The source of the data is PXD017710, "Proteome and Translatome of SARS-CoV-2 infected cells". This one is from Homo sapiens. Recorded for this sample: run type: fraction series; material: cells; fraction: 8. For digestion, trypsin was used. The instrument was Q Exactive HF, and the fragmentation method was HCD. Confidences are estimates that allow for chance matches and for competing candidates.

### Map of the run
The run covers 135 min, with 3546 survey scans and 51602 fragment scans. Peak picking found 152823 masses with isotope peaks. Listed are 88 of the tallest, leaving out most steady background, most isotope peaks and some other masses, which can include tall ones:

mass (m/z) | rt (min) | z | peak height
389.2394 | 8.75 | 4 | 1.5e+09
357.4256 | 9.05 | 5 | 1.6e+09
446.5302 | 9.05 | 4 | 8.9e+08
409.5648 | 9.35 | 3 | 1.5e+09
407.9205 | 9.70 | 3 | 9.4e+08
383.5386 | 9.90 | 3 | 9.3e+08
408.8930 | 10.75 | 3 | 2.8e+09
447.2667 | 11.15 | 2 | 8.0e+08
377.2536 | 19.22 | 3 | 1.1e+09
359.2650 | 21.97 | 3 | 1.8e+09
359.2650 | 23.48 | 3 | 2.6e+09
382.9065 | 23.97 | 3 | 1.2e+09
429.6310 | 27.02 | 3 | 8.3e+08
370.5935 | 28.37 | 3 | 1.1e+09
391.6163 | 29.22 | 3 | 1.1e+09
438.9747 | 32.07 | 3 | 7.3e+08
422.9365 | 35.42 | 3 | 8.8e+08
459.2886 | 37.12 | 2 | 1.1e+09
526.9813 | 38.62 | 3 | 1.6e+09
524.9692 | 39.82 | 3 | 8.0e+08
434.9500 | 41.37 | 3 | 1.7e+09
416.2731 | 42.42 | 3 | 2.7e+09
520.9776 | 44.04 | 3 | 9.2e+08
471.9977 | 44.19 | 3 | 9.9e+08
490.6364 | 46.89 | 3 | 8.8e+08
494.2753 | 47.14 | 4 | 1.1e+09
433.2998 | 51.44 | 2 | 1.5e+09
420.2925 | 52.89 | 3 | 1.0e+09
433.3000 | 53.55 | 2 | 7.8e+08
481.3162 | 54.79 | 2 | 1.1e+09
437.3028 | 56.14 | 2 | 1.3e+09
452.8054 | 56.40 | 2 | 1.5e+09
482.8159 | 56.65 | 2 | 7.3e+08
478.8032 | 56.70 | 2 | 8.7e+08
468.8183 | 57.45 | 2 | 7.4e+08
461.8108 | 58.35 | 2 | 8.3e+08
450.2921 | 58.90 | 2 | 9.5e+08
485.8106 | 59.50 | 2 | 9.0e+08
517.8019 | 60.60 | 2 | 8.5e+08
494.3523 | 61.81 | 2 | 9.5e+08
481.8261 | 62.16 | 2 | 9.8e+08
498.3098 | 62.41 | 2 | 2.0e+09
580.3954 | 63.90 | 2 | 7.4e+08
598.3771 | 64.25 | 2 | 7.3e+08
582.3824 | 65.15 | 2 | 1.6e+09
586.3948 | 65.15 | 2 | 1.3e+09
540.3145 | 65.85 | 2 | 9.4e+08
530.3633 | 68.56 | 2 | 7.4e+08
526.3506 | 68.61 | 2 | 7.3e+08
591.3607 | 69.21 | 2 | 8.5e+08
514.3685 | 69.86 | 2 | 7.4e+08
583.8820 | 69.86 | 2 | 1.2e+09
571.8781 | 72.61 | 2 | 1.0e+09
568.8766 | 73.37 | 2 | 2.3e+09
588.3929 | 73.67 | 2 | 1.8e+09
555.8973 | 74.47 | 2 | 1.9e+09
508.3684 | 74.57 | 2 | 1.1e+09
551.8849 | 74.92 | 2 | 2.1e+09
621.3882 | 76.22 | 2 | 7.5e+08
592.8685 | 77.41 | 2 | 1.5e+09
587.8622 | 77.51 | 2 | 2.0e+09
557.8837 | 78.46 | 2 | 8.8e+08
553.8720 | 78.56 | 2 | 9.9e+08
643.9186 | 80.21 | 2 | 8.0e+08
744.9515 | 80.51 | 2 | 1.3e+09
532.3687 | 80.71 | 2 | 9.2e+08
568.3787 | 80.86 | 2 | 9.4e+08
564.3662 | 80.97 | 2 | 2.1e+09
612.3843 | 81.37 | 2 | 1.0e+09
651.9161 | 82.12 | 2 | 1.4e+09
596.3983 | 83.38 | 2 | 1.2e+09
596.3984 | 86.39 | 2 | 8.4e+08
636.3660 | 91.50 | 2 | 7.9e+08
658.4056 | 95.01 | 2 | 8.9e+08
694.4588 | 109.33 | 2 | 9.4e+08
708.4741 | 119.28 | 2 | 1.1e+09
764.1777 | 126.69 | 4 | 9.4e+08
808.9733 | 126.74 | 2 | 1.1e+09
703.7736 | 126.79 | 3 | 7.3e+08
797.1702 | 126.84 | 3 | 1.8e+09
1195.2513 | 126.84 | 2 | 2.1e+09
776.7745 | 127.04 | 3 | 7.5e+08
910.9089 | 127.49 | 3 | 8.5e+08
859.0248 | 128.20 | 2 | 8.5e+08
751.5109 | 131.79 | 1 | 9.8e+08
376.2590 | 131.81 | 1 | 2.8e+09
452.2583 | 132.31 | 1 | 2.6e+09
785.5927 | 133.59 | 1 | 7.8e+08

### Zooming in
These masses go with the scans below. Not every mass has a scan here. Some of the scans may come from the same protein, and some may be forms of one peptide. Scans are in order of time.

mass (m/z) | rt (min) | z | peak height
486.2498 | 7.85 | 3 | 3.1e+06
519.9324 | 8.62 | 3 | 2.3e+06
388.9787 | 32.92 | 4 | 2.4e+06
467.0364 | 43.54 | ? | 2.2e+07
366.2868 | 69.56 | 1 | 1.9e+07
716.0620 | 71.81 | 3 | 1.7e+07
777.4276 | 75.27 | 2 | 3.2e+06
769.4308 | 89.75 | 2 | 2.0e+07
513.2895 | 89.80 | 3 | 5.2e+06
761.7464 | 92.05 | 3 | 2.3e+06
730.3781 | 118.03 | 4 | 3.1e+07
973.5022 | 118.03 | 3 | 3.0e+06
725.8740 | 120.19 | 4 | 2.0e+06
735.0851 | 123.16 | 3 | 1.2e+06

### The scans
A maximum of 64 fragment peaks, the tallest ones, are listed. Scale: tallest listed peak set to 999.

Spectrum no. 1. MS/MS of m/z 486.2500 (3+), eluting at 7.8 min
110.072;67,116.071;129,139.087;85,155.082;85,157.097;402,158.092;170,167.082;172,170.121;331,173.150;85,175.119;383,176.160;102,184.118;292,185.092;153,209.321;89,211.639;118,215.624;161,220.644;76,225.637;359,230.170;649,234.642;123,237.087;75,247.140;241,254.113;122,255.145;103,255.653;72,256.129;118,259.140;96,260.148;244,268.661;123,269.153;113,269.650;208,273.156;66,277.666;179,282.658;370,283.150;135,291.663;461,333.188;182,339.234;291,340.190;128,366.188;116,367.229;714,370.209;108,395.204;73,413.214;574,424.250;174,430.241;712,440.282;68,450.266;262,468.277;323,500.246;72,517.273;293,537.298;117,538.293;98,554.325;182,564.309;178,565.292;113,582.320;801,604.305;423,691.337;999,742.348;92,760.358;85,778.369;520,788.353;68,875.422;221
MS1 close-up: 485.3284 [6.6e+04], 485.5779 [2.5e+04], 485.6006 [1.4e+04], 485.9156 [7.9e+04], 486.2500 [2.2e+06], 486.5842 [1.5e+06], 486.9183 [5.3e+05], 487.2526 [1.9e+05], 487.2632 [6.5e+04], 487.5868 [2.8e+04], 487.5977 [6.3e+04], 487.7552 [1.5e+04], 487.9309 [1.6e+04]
Peaks accounted for:
- 175.119: y1
- 333.188: y3
- 430.241: y4
- 215.624: y4++
- 517.273: y5
- 259.140: y5++
- 604.305: y6
- 691.337: y7
- 778.369: y8
- 875.422: y9
- 367.229: b1
- 184.118: b1++
- 468.277: b2
- 234.642: b2++
- 582.320: b3
- 291.663: b3++
- 340.190: b4++
- 158.092: y1-NH3
- 413.214: y4-NH3
- 500.246: y5-NH3
- 760.358: y8-H2O
- 450.266: b2-H2O
- 225.637: b2-H2O++
- 564.309: b3-H2O
- 565.292: b3-NH3
- 282.658: b3-H2O++
- 283.150: b3-NH3++
- 339.234: a1
- 440.282: a2
- 554.325: a3
- 155.082: int(PG)
- 157.097: int(PS-CO)
- 167.082: int(PS-H2O)
- 185.092: int(PS)
- 256.129: int(PGT)
- 110.072: immonium H
- 230.170: whole tag
Candidate: (tmt)-HTNPSSSSPGTR
Match confidence: confident
Protein: Transforming growth factor-beta receptor-associated protein 1 (TGFBRAP1, Q8WUH2)

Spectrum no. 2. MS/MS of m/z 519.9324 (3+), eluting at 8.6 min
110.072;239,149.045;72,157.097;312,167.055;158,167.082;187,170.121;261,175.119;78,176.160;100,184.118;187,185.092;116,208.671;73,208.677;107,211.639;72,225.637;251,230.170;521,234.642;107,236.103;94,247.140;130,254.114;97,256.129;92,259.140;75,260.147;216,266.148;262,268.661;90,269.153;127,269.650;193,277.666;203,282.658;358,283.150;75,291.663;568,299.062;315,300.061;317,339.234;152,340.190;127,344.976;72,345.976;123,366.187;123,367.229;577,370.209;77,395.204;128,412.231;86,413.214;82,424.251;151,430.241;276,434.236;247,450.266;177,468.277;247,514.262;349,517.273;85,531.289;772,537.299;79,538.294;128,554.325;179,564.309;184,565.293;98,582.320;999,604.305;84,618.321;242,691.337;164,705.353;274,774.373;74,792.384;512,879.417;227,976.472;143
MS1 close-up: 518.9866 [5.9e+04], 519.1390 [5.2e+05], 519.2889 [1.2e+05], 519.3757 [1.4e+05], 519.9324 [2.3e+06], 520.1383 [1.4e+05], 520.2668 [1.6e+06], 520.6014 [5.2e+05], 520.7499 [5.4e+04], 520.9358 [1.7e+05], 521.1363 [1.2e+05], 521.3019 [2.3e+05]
Against scan 1, this peptide measures about 101.05 Da heavier. The peaks in common include scan 1's b1, b1++, b2, b2++, b3, b3++ and b4++. Moved by the same mass, divided by the ion's charge: that scan's y3 to 434.236 (y4 here), y4 to 531.289 (y5 here), y4++ to 266.148 (y5++ here), y5 to 618.321 (y6 here), y6 to 705.353 (y7 here).
Peaks accounted for:
- 434.236: y4
- 531.289: y5
- 266.148: y5++
- 618.321: y6
- 705.353: y7
- 792.384: y8
- 879.417: y9
- 976.472: y10
- 367.229: b1
- 184.118: b1++
- 468.277: b2
- 234.642: b2++
- 582.320: b3
- 291.663: b3++
- 340.190: b4++
- 259.140: y2-NH3
- 774.373: y8-H2O
- 450.266: b2-H2O
- 225.637: b2-H2O++
- 564.309: b3-H2O
- 565.293: b3-NH3
- 282.658: b3-H2O++
- 283.150: b3-NH3++
- 339.234: a1
- 554.325: a3
- 157.097: int(PS-CO)
- 167.082: int(PS-H2O)
- 185.092: int(PS)
- 256.129: int(PGT)
- 412.231: int(PGTR)
- 110.072: immonium H
- 230.170: whole tag
Candidate: (tmt)-HTNPSSSSPGTRT
Match confidence: confident
Protein: Transforming growth factor-beta receptor-associated protein 1 (TGFBRAP1, Q8WUH2)

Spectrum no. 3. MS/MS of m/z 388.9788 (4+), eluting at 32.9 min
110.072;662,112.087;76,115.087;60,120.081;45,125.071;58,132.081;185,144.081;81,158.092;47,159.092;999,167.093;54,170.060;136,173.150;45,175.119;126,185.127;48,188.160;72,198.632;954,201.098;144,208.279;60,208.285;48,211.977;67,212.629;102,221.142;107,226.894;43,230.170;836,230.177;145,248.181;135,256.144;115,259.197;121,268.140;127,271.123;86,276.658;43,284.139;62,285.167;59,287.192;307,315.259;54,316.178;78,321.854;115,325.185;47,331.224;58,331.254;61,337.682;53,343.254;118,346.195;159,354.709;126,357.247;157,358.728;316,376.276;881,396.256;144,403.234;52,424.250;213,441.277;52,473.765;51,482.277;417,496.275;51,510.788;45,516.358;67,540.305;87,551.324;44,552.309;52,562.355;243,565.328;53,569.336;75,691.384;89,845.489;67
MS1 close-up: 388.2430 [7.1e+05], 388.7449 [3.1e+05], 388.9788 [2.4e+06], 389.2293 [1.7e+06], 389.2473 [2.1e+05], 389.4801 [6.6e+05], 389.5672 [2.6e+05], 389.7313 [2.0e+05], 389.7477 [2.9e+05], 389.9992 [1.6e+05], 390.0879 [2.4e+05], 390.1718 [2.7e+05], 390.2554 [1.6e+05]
Peaks accounted for:
- 376.276: y1
- 562.355: y2
- 845.489: y4
- 565.328: y6++
- 287.192: b1
- 424.250: b2
- 212.629: b2++
- 552.309: b3
- 276.658: b3++
- 354.709: b4++
- 403.234: b5++
- 496.275: b6++
- 691.384: b4-NH3
- 346.195: b4-NH3++
- 259.197: a1
- 396.256: a2
- 256.144: int(PW-CO)
- 284.139: int(PW)
- 285.167: int(QR)
- 110.072: immonium H
- 112.087: immonium R-NH3
- 159.092: immonium W
- 230.170: whole tag
Candidate: (tmt)-GHQRPWWK(tmt)
Match confidence: confident
Protein: Ubiquinol-cytochrome c reductase complex assembly factor 4 (UQCC4, Q4G0I0)

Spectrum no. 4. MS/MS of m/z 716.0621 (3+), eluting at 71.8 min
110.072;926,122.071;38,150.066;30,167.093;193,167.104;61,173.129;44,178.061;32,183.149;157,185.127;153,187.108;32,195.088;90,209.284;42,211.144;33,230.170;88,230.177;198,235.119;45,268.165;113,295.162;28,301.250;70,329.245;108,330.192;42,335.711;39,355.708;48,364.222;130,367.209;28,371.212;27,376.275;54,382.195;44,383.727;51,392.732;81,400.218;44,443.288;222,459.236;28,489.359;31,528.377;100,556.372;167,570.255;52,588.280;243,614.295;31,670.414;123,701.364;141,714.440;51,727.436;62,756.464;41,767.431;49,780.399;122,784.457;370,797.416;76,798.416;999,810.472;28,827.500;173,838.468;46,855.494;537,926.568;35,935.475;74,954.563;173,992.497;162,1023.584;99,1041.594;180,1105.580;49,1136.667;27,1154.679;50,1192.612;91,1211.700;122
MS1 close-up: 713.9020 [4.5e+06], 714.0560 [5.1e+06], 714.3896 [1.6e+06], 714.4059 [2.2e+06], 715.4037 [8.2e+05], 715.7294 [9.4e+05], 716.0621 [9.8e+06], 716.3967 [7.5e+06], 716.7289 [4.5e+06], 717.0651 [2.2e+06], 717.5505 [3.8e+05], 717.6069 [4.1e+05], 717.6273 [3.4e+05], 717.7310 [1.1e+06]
Peaks accounted for: none
Candidate: unassigned

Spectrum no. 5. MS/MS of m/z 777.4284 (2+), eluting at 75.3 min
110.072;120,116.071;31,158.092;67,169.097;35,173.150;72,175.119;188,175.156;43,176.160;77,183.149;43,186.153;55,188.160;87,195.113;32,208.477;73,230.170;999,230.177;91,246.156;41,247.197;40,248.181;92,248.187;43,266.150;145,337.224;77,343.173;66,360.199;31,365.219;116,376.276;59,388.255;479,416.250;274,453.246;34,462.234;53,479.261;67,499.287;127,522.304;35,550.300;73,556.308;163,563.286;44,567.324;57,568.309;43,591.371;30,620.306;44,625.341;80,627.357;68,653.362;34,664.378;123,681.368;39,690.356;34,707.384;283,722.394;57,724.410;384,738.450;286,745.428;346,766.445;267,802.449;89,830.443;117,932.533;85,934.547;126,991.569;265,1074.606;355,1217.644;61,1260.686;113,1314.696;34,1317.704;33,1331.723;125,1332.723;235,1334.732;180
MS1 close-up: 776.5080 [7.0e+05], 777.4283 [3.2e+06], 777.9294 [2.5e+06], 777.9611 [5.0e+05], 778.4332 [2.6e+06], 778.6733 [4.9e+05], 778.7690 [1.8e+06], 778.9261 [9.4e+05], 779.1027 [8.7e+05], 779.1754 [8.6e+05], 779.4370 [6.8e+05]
Peaks accounted for:
- 175.119: y1
- 246.156: y2
- 360.199: y3
- 627.357: y6
- 724.410: y7
- 934.547: y9
- 991.569: y10
- 416.250: b1
- 563.286: b2
- 620.306: b3
- 830.443: b5
- 158.092: y1-NH3
- 343.173: y3-NH3
- 707.384: y7-NH3
- 1074.606: y11-CH4SO
- 499.287: b2-CH4SO
- 556.308: b3-CH4SO
- 653.362: b4-CH4SO
- 766.445: b5-CH4SO
- 388.255: a1
- 802.449: a5
- 745.428: prec-CH4SO++
- 266.150: int(PPA)
- 365.219: int(GPIP)
- 453.246: int(PAVNA)
- 479.261: int(PPAVN)
- 550.300: int(PPAVNA)
- 230.170: whole tag
Candidate: (tmt)-WM(ox)GPIPPAVNAR
Match confidence: confident
Protein: Glutathione S-transferase kappa 1 (GSTK1, Q9Y2Q3)

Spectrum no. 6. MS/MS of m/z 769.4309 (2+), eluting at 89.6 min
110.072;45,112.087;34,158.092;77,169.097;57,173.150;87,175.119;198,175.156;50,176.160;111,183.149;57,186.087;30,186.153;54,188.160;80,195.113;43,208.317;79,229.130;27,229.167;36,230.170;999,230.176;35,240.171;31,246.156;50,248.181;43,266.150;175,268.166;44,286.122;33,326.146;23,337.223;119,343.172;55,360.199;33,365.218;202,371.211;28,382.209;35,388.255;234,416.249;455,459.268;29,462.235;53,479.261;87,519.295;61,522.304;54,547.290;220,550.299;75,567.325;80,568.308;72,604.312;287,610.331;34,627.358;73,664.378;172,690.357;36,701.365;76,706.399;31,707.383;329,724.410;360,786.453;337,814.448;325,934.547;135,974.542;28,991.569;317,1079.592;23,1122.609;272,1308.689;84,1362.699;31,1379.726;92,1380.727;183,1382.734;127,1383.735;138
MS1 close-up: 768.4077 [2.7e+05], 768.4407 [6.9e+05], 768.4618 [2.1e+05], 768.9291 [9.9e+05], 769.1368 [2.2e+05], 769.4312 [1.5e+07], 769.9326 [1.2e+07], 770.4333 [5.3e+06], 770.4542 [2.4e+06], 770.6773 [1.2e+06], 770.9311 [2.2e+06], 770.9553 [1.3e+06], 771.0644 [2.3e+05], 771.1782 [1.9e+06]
Compared with scan 5, the neutral mass is about 16.00 Da lighter. Recurring here: that scan's b1, y1, y2, y3, y6, y7, y9 and y10. Moved by the same mass: scan 5's b2 to 547.290, b3 to 604.312, b5 to 814.448.
Peaks accounted for:
- 175.119: y1
- 246.156: y2
- 360.199: y3
- 459.268: y4
- 627.358: y6
- 724.410: y7
- 934.547: y9
- 991.569: y10
- 1122.609: y11
- 416.249: b1
- 547.290: b2
- 604.312: b3
- 701.365: b4
- 814.448: b5
- 1079.592: b8
- 158.092: y1-NH3
- 229.130: y2-NH3
- 343.172: y3-NH3
- 610.331: y6-NH3
- 707.383: y7-NH3
- 974.542: y10-NH3
- 388.255: a1
- 519.295: a2
- 786.453: a5
- 169.097: int(PA)
- 186.087: int(NA)
- 195.113: int(PP)
- 266.150: int(PPA)
- 268.166: int(GPI)
- 286.122: int(MGP)
- 365.218: int(GPIP)
- 382.209: int(PAVN)
- 479.261: int(PPAVN)
- 550.299: int(PPAVNA)
- 112.087: immonium R-NH3
- 230.170: whole tag
Candidate: (tmt)-WMGPIPPAVNAR
Match confidence: confident
Protein: Glutathione S-transferase kappa 1 (GSTK1, Q9Y2Q3)

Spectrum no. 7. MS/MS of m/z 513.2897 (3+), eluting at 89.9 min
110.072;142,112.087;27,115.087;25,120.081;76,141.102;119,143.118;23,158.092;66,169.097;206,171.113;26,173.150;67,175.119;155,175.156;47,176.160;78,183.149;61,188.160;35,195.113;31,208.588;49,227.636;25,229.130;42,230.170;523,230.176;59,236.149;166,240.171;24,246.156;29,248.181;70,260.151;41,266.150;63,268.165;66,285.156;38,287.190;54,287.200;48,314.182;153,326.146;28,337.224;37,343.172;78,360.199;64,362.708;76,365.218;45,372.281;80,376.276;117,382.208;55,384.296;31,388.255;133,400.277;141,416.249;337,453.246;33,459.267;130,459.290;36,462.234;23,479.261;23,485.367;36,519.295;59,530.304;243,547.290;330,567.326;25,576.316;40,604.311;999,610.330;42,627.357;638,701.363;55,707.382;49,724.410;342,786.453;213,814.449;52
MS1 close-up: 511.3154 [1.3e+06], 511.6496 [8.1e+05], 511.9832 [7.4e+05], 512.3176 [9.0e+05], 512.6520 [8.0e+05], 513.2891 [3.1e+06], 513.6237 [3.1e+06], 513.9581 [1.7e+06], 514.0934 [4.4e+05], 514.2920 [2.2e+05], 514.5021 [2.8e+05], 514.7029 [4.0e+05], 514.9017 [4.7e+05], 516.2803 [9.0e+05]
The same neutral mass as scan 6, in a different charge state and at about the same time. Recurring here: that scan's b4, b5, y1, y2, y3, y4, y6 and y7.
Peaks accounted for:
- 175.119: y1
- 246.156: y2
- 360.199: y3
- 459.267: y4
- 530.304: y5
- 627.357: y6
- 314.182: y6++
- 724.410: y7
- 362.708: y7++
- 416.249: b1
- 547.290: b2
- 604.311: b3
- 701.363: b4
- 814.449: b5
- 158.092: y1-NH3
- 229.130: y2-NH3
- 343.172: y3-NH3
- 610.330: y6-NH3
- 707.382: y7-NH3
- 388.255: a1
- 519.295: a2
- 576.316: a3
- 786.453: a5
- 141.102: int(PA-CO)
- 143.118: int(AV-CO)
- 169.097: int(PA)
- 171.113: int(AV)
- 195.113: int(PP)
- 266.150: int(PPA)
- 268.165: int(GPI)
- 285.156: int(AVN)
- 365.218: int(GPIP)
- 382.208: int(PAVN)
- 453.246: int(PAVNA)
- 479.261: int(PPAVN)
- 112.087: immonium R-NH3
- 230.170: whole tag
Candidate: (tmt)-WMGPIPPAVNAR
Match confidence: confident
Protein: Glutathione S-transferase kappa 1 (GSTK1, Q9Y2Q3)

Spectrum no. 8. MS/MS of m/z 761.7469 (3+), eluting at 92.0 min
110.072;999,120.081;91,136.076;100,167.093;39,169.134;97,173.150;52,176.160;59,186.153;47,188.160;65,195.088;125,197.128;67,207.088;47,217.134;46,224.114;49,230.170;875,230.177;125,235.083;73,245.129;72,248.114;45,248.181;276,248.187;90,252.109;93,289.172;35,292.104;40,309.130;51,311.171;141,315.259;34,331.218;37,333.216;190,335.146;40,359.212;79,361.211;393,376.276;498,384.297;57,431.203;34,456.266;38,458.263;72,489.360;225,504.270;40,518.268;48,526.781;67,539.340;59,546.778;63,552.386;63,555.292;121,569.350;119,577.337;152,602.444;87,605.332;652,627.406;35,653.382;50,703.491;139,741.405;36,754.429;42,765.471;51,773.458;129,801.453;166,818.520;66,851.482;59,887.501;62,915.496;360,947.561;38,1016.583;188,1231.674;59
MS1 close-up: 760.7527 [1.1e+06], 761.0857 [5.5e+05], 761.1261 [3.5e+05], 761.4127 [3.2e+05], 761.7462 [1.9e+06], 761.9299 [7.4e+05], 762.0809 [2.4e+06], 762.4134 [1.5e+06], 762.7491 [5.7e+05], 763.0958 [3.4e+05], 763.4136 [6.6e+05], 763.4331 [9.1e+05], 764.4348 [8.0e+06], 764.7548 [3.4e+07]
Peaks accounted for:
- 376.276: y1
- 489.360: y2
- 602.444: y3
- 703.491: y4
- 818.520: y5
- 947.561: y6
- 1016.583: y7
- 1231.674: y10
- 361.211: b1
- 458.263: b2
- 605.332: b3
- 801.453: b5
- 915.496: b6
- 526.781: b7++
- 555.292: b8++
- 518.268: b7-NH3++
- 546.778: b8-NH3++
- 333.216: a1
- 577.337: a3
- 773.458: a5
- 887.501: a6
- 167.093: int(HG-CO)
- 169.134: int(PV-CO)
- 195.088: int(HG)
- 197.128: int(PV)
- 217.134: int(PF-CO)
- 224.114: int(NH-CO)
- 245.129: int(PF)
- 252.109: int(NH)
- 309.130: int(NHG)
- 311.171: int(PVN)
- 110.072: immonium H
- 120.081: immonium F
- 230.170: whole tag
Candidate: (tmt)-MPFPVNHGASS(-h2o)EDTLLK(tmt)
Match confidence: fairly confident
Protein: Ubiquitin carboxyl-terminal hydrolase isozyme L1 (UCHL1, P09936)

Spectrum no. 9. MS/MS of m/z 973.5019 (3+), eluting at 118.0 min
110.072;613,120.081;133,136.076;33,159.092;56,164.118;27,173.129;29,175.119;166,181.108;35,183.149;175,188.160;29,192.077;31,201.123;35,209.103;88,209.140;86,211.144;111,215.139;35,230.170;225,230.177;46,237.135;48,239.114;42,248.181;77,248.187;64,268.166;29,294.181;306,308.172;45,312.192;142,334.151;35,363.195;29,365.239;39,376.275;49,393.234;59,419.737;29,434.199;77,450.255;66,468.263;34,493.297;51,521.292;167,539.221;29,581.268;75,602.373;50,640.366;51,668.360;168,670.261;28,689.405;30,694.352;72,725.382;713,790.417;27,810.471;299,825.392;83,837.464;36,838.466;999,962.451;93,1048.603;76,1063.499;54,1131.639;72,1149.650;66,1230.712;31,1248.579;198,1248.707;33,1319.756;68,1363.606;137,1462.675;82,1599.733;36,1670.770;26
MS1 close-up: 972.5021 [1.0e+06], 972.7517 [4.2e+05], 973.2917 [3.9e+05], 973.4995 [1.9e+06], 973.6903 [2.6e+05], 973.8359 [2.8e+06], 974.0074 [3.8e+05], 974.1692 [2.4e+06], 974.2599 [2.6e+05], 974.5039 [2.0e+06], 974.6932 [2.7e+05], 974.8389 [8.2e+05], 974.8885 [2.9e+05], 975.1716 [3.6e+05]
Peaks accounted for:
- 175.119: y1
- 434.199: y4
- 581.268: y5
- 694.352: y6
- 825.392: y7
- 962.451: y8
- 1063.499: y9
- 1248.579: y11
- 1363.606: y12
- 1462.675: y13
- 1599.733: y14
- 1670.770: y15
- 393.234: b1
- 450.255: b2
- 521.292: b3
- 668.360: b4
- 725.382: b5
- 838.466: b6
- 1048.603: b8
- 1149.650: b9
- 1319.756: b11
- 1131.639: b9-H2O
- 1230.712: b10-H2O
- 365.239: a1
- 493.297: a3
- 640.366: a4
- 810.471: a6
- 173.129: int(TV-CO)
- 181.108: int(AH-CO)
- 183.149: int(LP-CO)
- 201.123: int(TV)
- 209.103: int(AH)
- 209.140: int(HV-CO)
- 211.144: int(LP)
- 215.139: int(IT)
- 237.135: int(HV)
- 239.114: int(TH)
- 268.166: int(GLP)
- 294.181: int(PIT-H2O)
- 308.172: int(VAH)
- 312.192: int(PIT)
- 110.072: immonium H
- 120.081: immonium F
- 136.076: immonium Y
- 230.170: whole tag
Candidate: (tmt)-YGAFGLPITVAHVDGQTHMLFGSDR
Match confidence: confident
Protein: Glutathione S-transferase kappa 1 (GSTK1, Q9Y2Q3)

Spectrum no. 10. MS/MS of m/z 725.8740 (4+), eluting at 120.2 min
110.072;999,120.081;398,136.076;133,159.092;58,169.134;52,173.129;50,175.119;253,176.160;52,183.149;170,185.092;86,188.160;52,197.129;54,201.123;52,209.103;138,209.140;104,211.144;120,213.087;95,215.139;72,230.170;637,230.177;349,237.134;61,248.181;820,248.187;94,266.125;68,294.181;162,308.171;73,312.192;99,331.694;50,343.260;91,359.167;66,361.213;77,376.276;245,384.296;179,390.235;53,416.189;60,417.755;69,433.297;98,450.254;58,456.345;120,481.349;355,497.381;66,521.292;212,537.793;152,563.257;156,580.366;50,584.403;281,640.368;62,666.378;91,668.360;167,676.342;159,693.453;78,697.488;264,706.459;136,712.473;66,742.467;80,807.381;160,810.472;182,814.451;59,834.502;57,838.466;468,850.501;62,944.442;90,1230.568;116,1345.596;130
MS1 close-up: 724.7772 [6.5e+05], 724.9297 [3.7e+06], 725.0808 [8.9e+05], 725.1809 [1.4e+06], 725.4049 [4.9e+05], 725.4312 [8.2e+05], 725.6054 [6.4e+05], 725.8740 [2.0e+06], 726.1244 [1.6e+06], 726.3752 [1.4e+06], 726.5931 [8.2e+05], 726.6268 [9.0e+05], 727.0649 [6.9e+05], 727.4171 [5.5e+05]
Relative to scan 9, this peptide measures about 18.02 Da lighter. Shared peaks include scan 9's b2, b3, b4, b6 and y1. Shifted by that mass: scan 9's y4 to 416.189, y5 to 563.257, y6 to 676.342, y7 to 807.381, y8 to 944.442.
Peaks accounted for:
- 175.119: y1
- 359.167: y3
- 416.189: y4
- 563.257: y5
- 676.342: y6
- 807.381: y7
- 944.442: y8
- 1230.568: y11
- 1345.596: y12
- 450.254: b2
- 521.292: b3
- 668.360: b4
- 838.466: b6
- 640.368: a4
- 810.472: a6
- 294.181: int(PIT-H2O)
- 308.171: int(VAH)
- 312.192: int(PIT)
- 110.072: immonium H
- 120.081: immonium F
- 136.076: immonium Y
- 230.170: whole tag
Candidate: (tmt)-YGAFGLPITVAHVDGQTHMLFGS(-h2o)DR
Match confidence: leaning
Other candidates: (tmt)-YGAFGLPITVAHVDGQTHMLFGSD(-h2o)R (doubtful)
Protein: Glutathione S-transferase kappa 1 (GSTK1, Q9Y2Q3)

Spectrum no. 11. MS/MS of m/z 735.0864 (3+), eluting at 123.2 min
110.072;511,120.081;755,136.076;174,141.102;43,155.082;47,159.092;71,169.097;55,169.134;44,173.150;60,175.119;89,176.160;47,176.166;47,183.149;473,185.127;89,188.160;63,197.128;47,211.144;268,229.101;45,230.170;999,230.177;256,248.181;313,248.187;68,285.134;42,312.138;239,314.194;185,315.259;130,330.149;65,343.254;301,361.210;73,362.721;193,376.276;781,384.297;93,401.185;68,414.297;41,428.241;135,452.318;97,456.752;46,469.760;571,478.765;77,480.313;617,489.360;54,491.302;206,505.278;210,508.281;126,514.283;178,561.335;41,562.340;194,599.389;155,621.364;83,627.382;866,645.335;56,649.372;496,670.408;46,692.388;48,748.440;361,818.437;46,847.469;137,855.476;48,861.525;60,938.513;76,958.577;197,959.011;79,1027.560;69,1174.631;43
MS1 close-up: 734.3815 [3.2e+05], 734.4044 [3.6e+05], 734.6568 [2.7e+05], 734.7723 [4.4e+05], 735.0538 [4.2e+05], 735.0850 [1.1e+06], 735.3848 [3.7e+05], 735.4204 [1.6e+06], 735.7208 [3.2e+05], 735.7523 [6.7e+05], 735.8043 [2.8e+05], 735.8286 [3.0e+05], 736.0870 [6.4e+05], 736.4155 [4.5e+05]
Peaks accounted for:
- 376.276: y1
- 491.302: y2
- 562.340: y3
- 649.372: y4
- 748.440: y5
- 861.525: y6
- 958.577: y7
- 343.254: b1
- 480.313: b2
- 627.382: b3
- 314.194: b3++
- 362.721: b4++
- 855.476: b5
- 428.241: b5++
- 478.765: b6++
- 1027.560: b7
- 514.283: b7++
- 1174.631: b8
- 938.513: b6-H2O
- 469.760: b6-H2O++
- 505.278: b7-H2O++
- 315.259: a1
- 452.318: a2
- 599.389: a3
- 141.102: int(AP-CO)
- 169.097: int(AP)
- 183.149: int(PI-CO)
- 211.144: int(PI)
- 229.101: int(PM)
- 285.134: int(HF)
- 312.138: int(PMT-H2O)
- 330.149: int(PMT)
- 401.185: int(PMTA)
- 110.072: immonium H
- 120.081: immonium F
- 230.170: whole tag
Candidate: (tmt)-IHFPMTAFAPIVSADK(tmt)
Match confidence: confident
Protein: Tubulin alpha chain-like 3 (TUBAL3, A6NHL2)

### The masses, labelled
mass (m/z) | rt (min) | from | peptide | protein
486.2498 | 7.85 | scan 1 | (tmt)-HTNPSSSSPGTR | TGFBRAP1
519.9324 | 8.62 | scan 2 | (tmt)-HTNPSSSSPGTRT | TGFBRAP1
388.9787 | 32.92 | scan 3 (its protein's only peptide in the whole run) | (tmt)-GHQRPWWK(tmt) | UQCC4 (rests on one peptide)
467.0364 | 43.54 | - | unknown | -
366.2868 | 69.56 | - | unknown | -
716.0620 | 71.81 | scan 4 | unknown | -
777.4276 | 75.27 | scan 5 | (tmt)-WM(ox)GPIPPAVNAR | GSTK1
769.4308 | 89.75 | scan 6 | (tmt)-WMGPIPPAVNAR | GSTK1
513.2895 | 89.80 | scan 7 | (tmt)-WMGPIPPAVNAR | GSTK1
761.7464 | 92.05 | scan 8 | (tmt)-MPFPVNHGASS(-h2o)EDTLLK(tmt) | UCHL1
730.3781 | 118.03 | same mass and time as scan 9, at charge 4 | (tmt)-YGAFGLPITVAHVDGQTHMLFGSDR | GSTK1
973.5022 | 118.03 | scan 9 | (tmt)-YGAFGLPITVAHVDGQTHMLFGSDR | GSTK1
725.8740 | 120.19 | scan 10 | (tmt)-YGAFGLPITVAHVDGQTHMLFGS(-h2o)DR (site uncertain) | GSTK1
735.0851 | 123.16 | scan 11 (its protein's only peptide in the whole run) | (tmt)-IHFPMTAFAPIVSADK(tmt) | TUBAL3 (rests on one peptide)

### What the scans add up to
- Scans 1 and 2: 2 peptides of Transforming growth factor-beta receptor-associated protein 1 (TGFBRAP1, Q8WUH2). These scans cover residues 848-860 of its 860 residues.
- Scans 5, 6, 7, 9 and 10: 2 peptides of Glutathione S-transferase kappa 1 (GSTK1, Q9Y2Q3). These scans cover residues 178-202 and 214-225 of its 226 residues.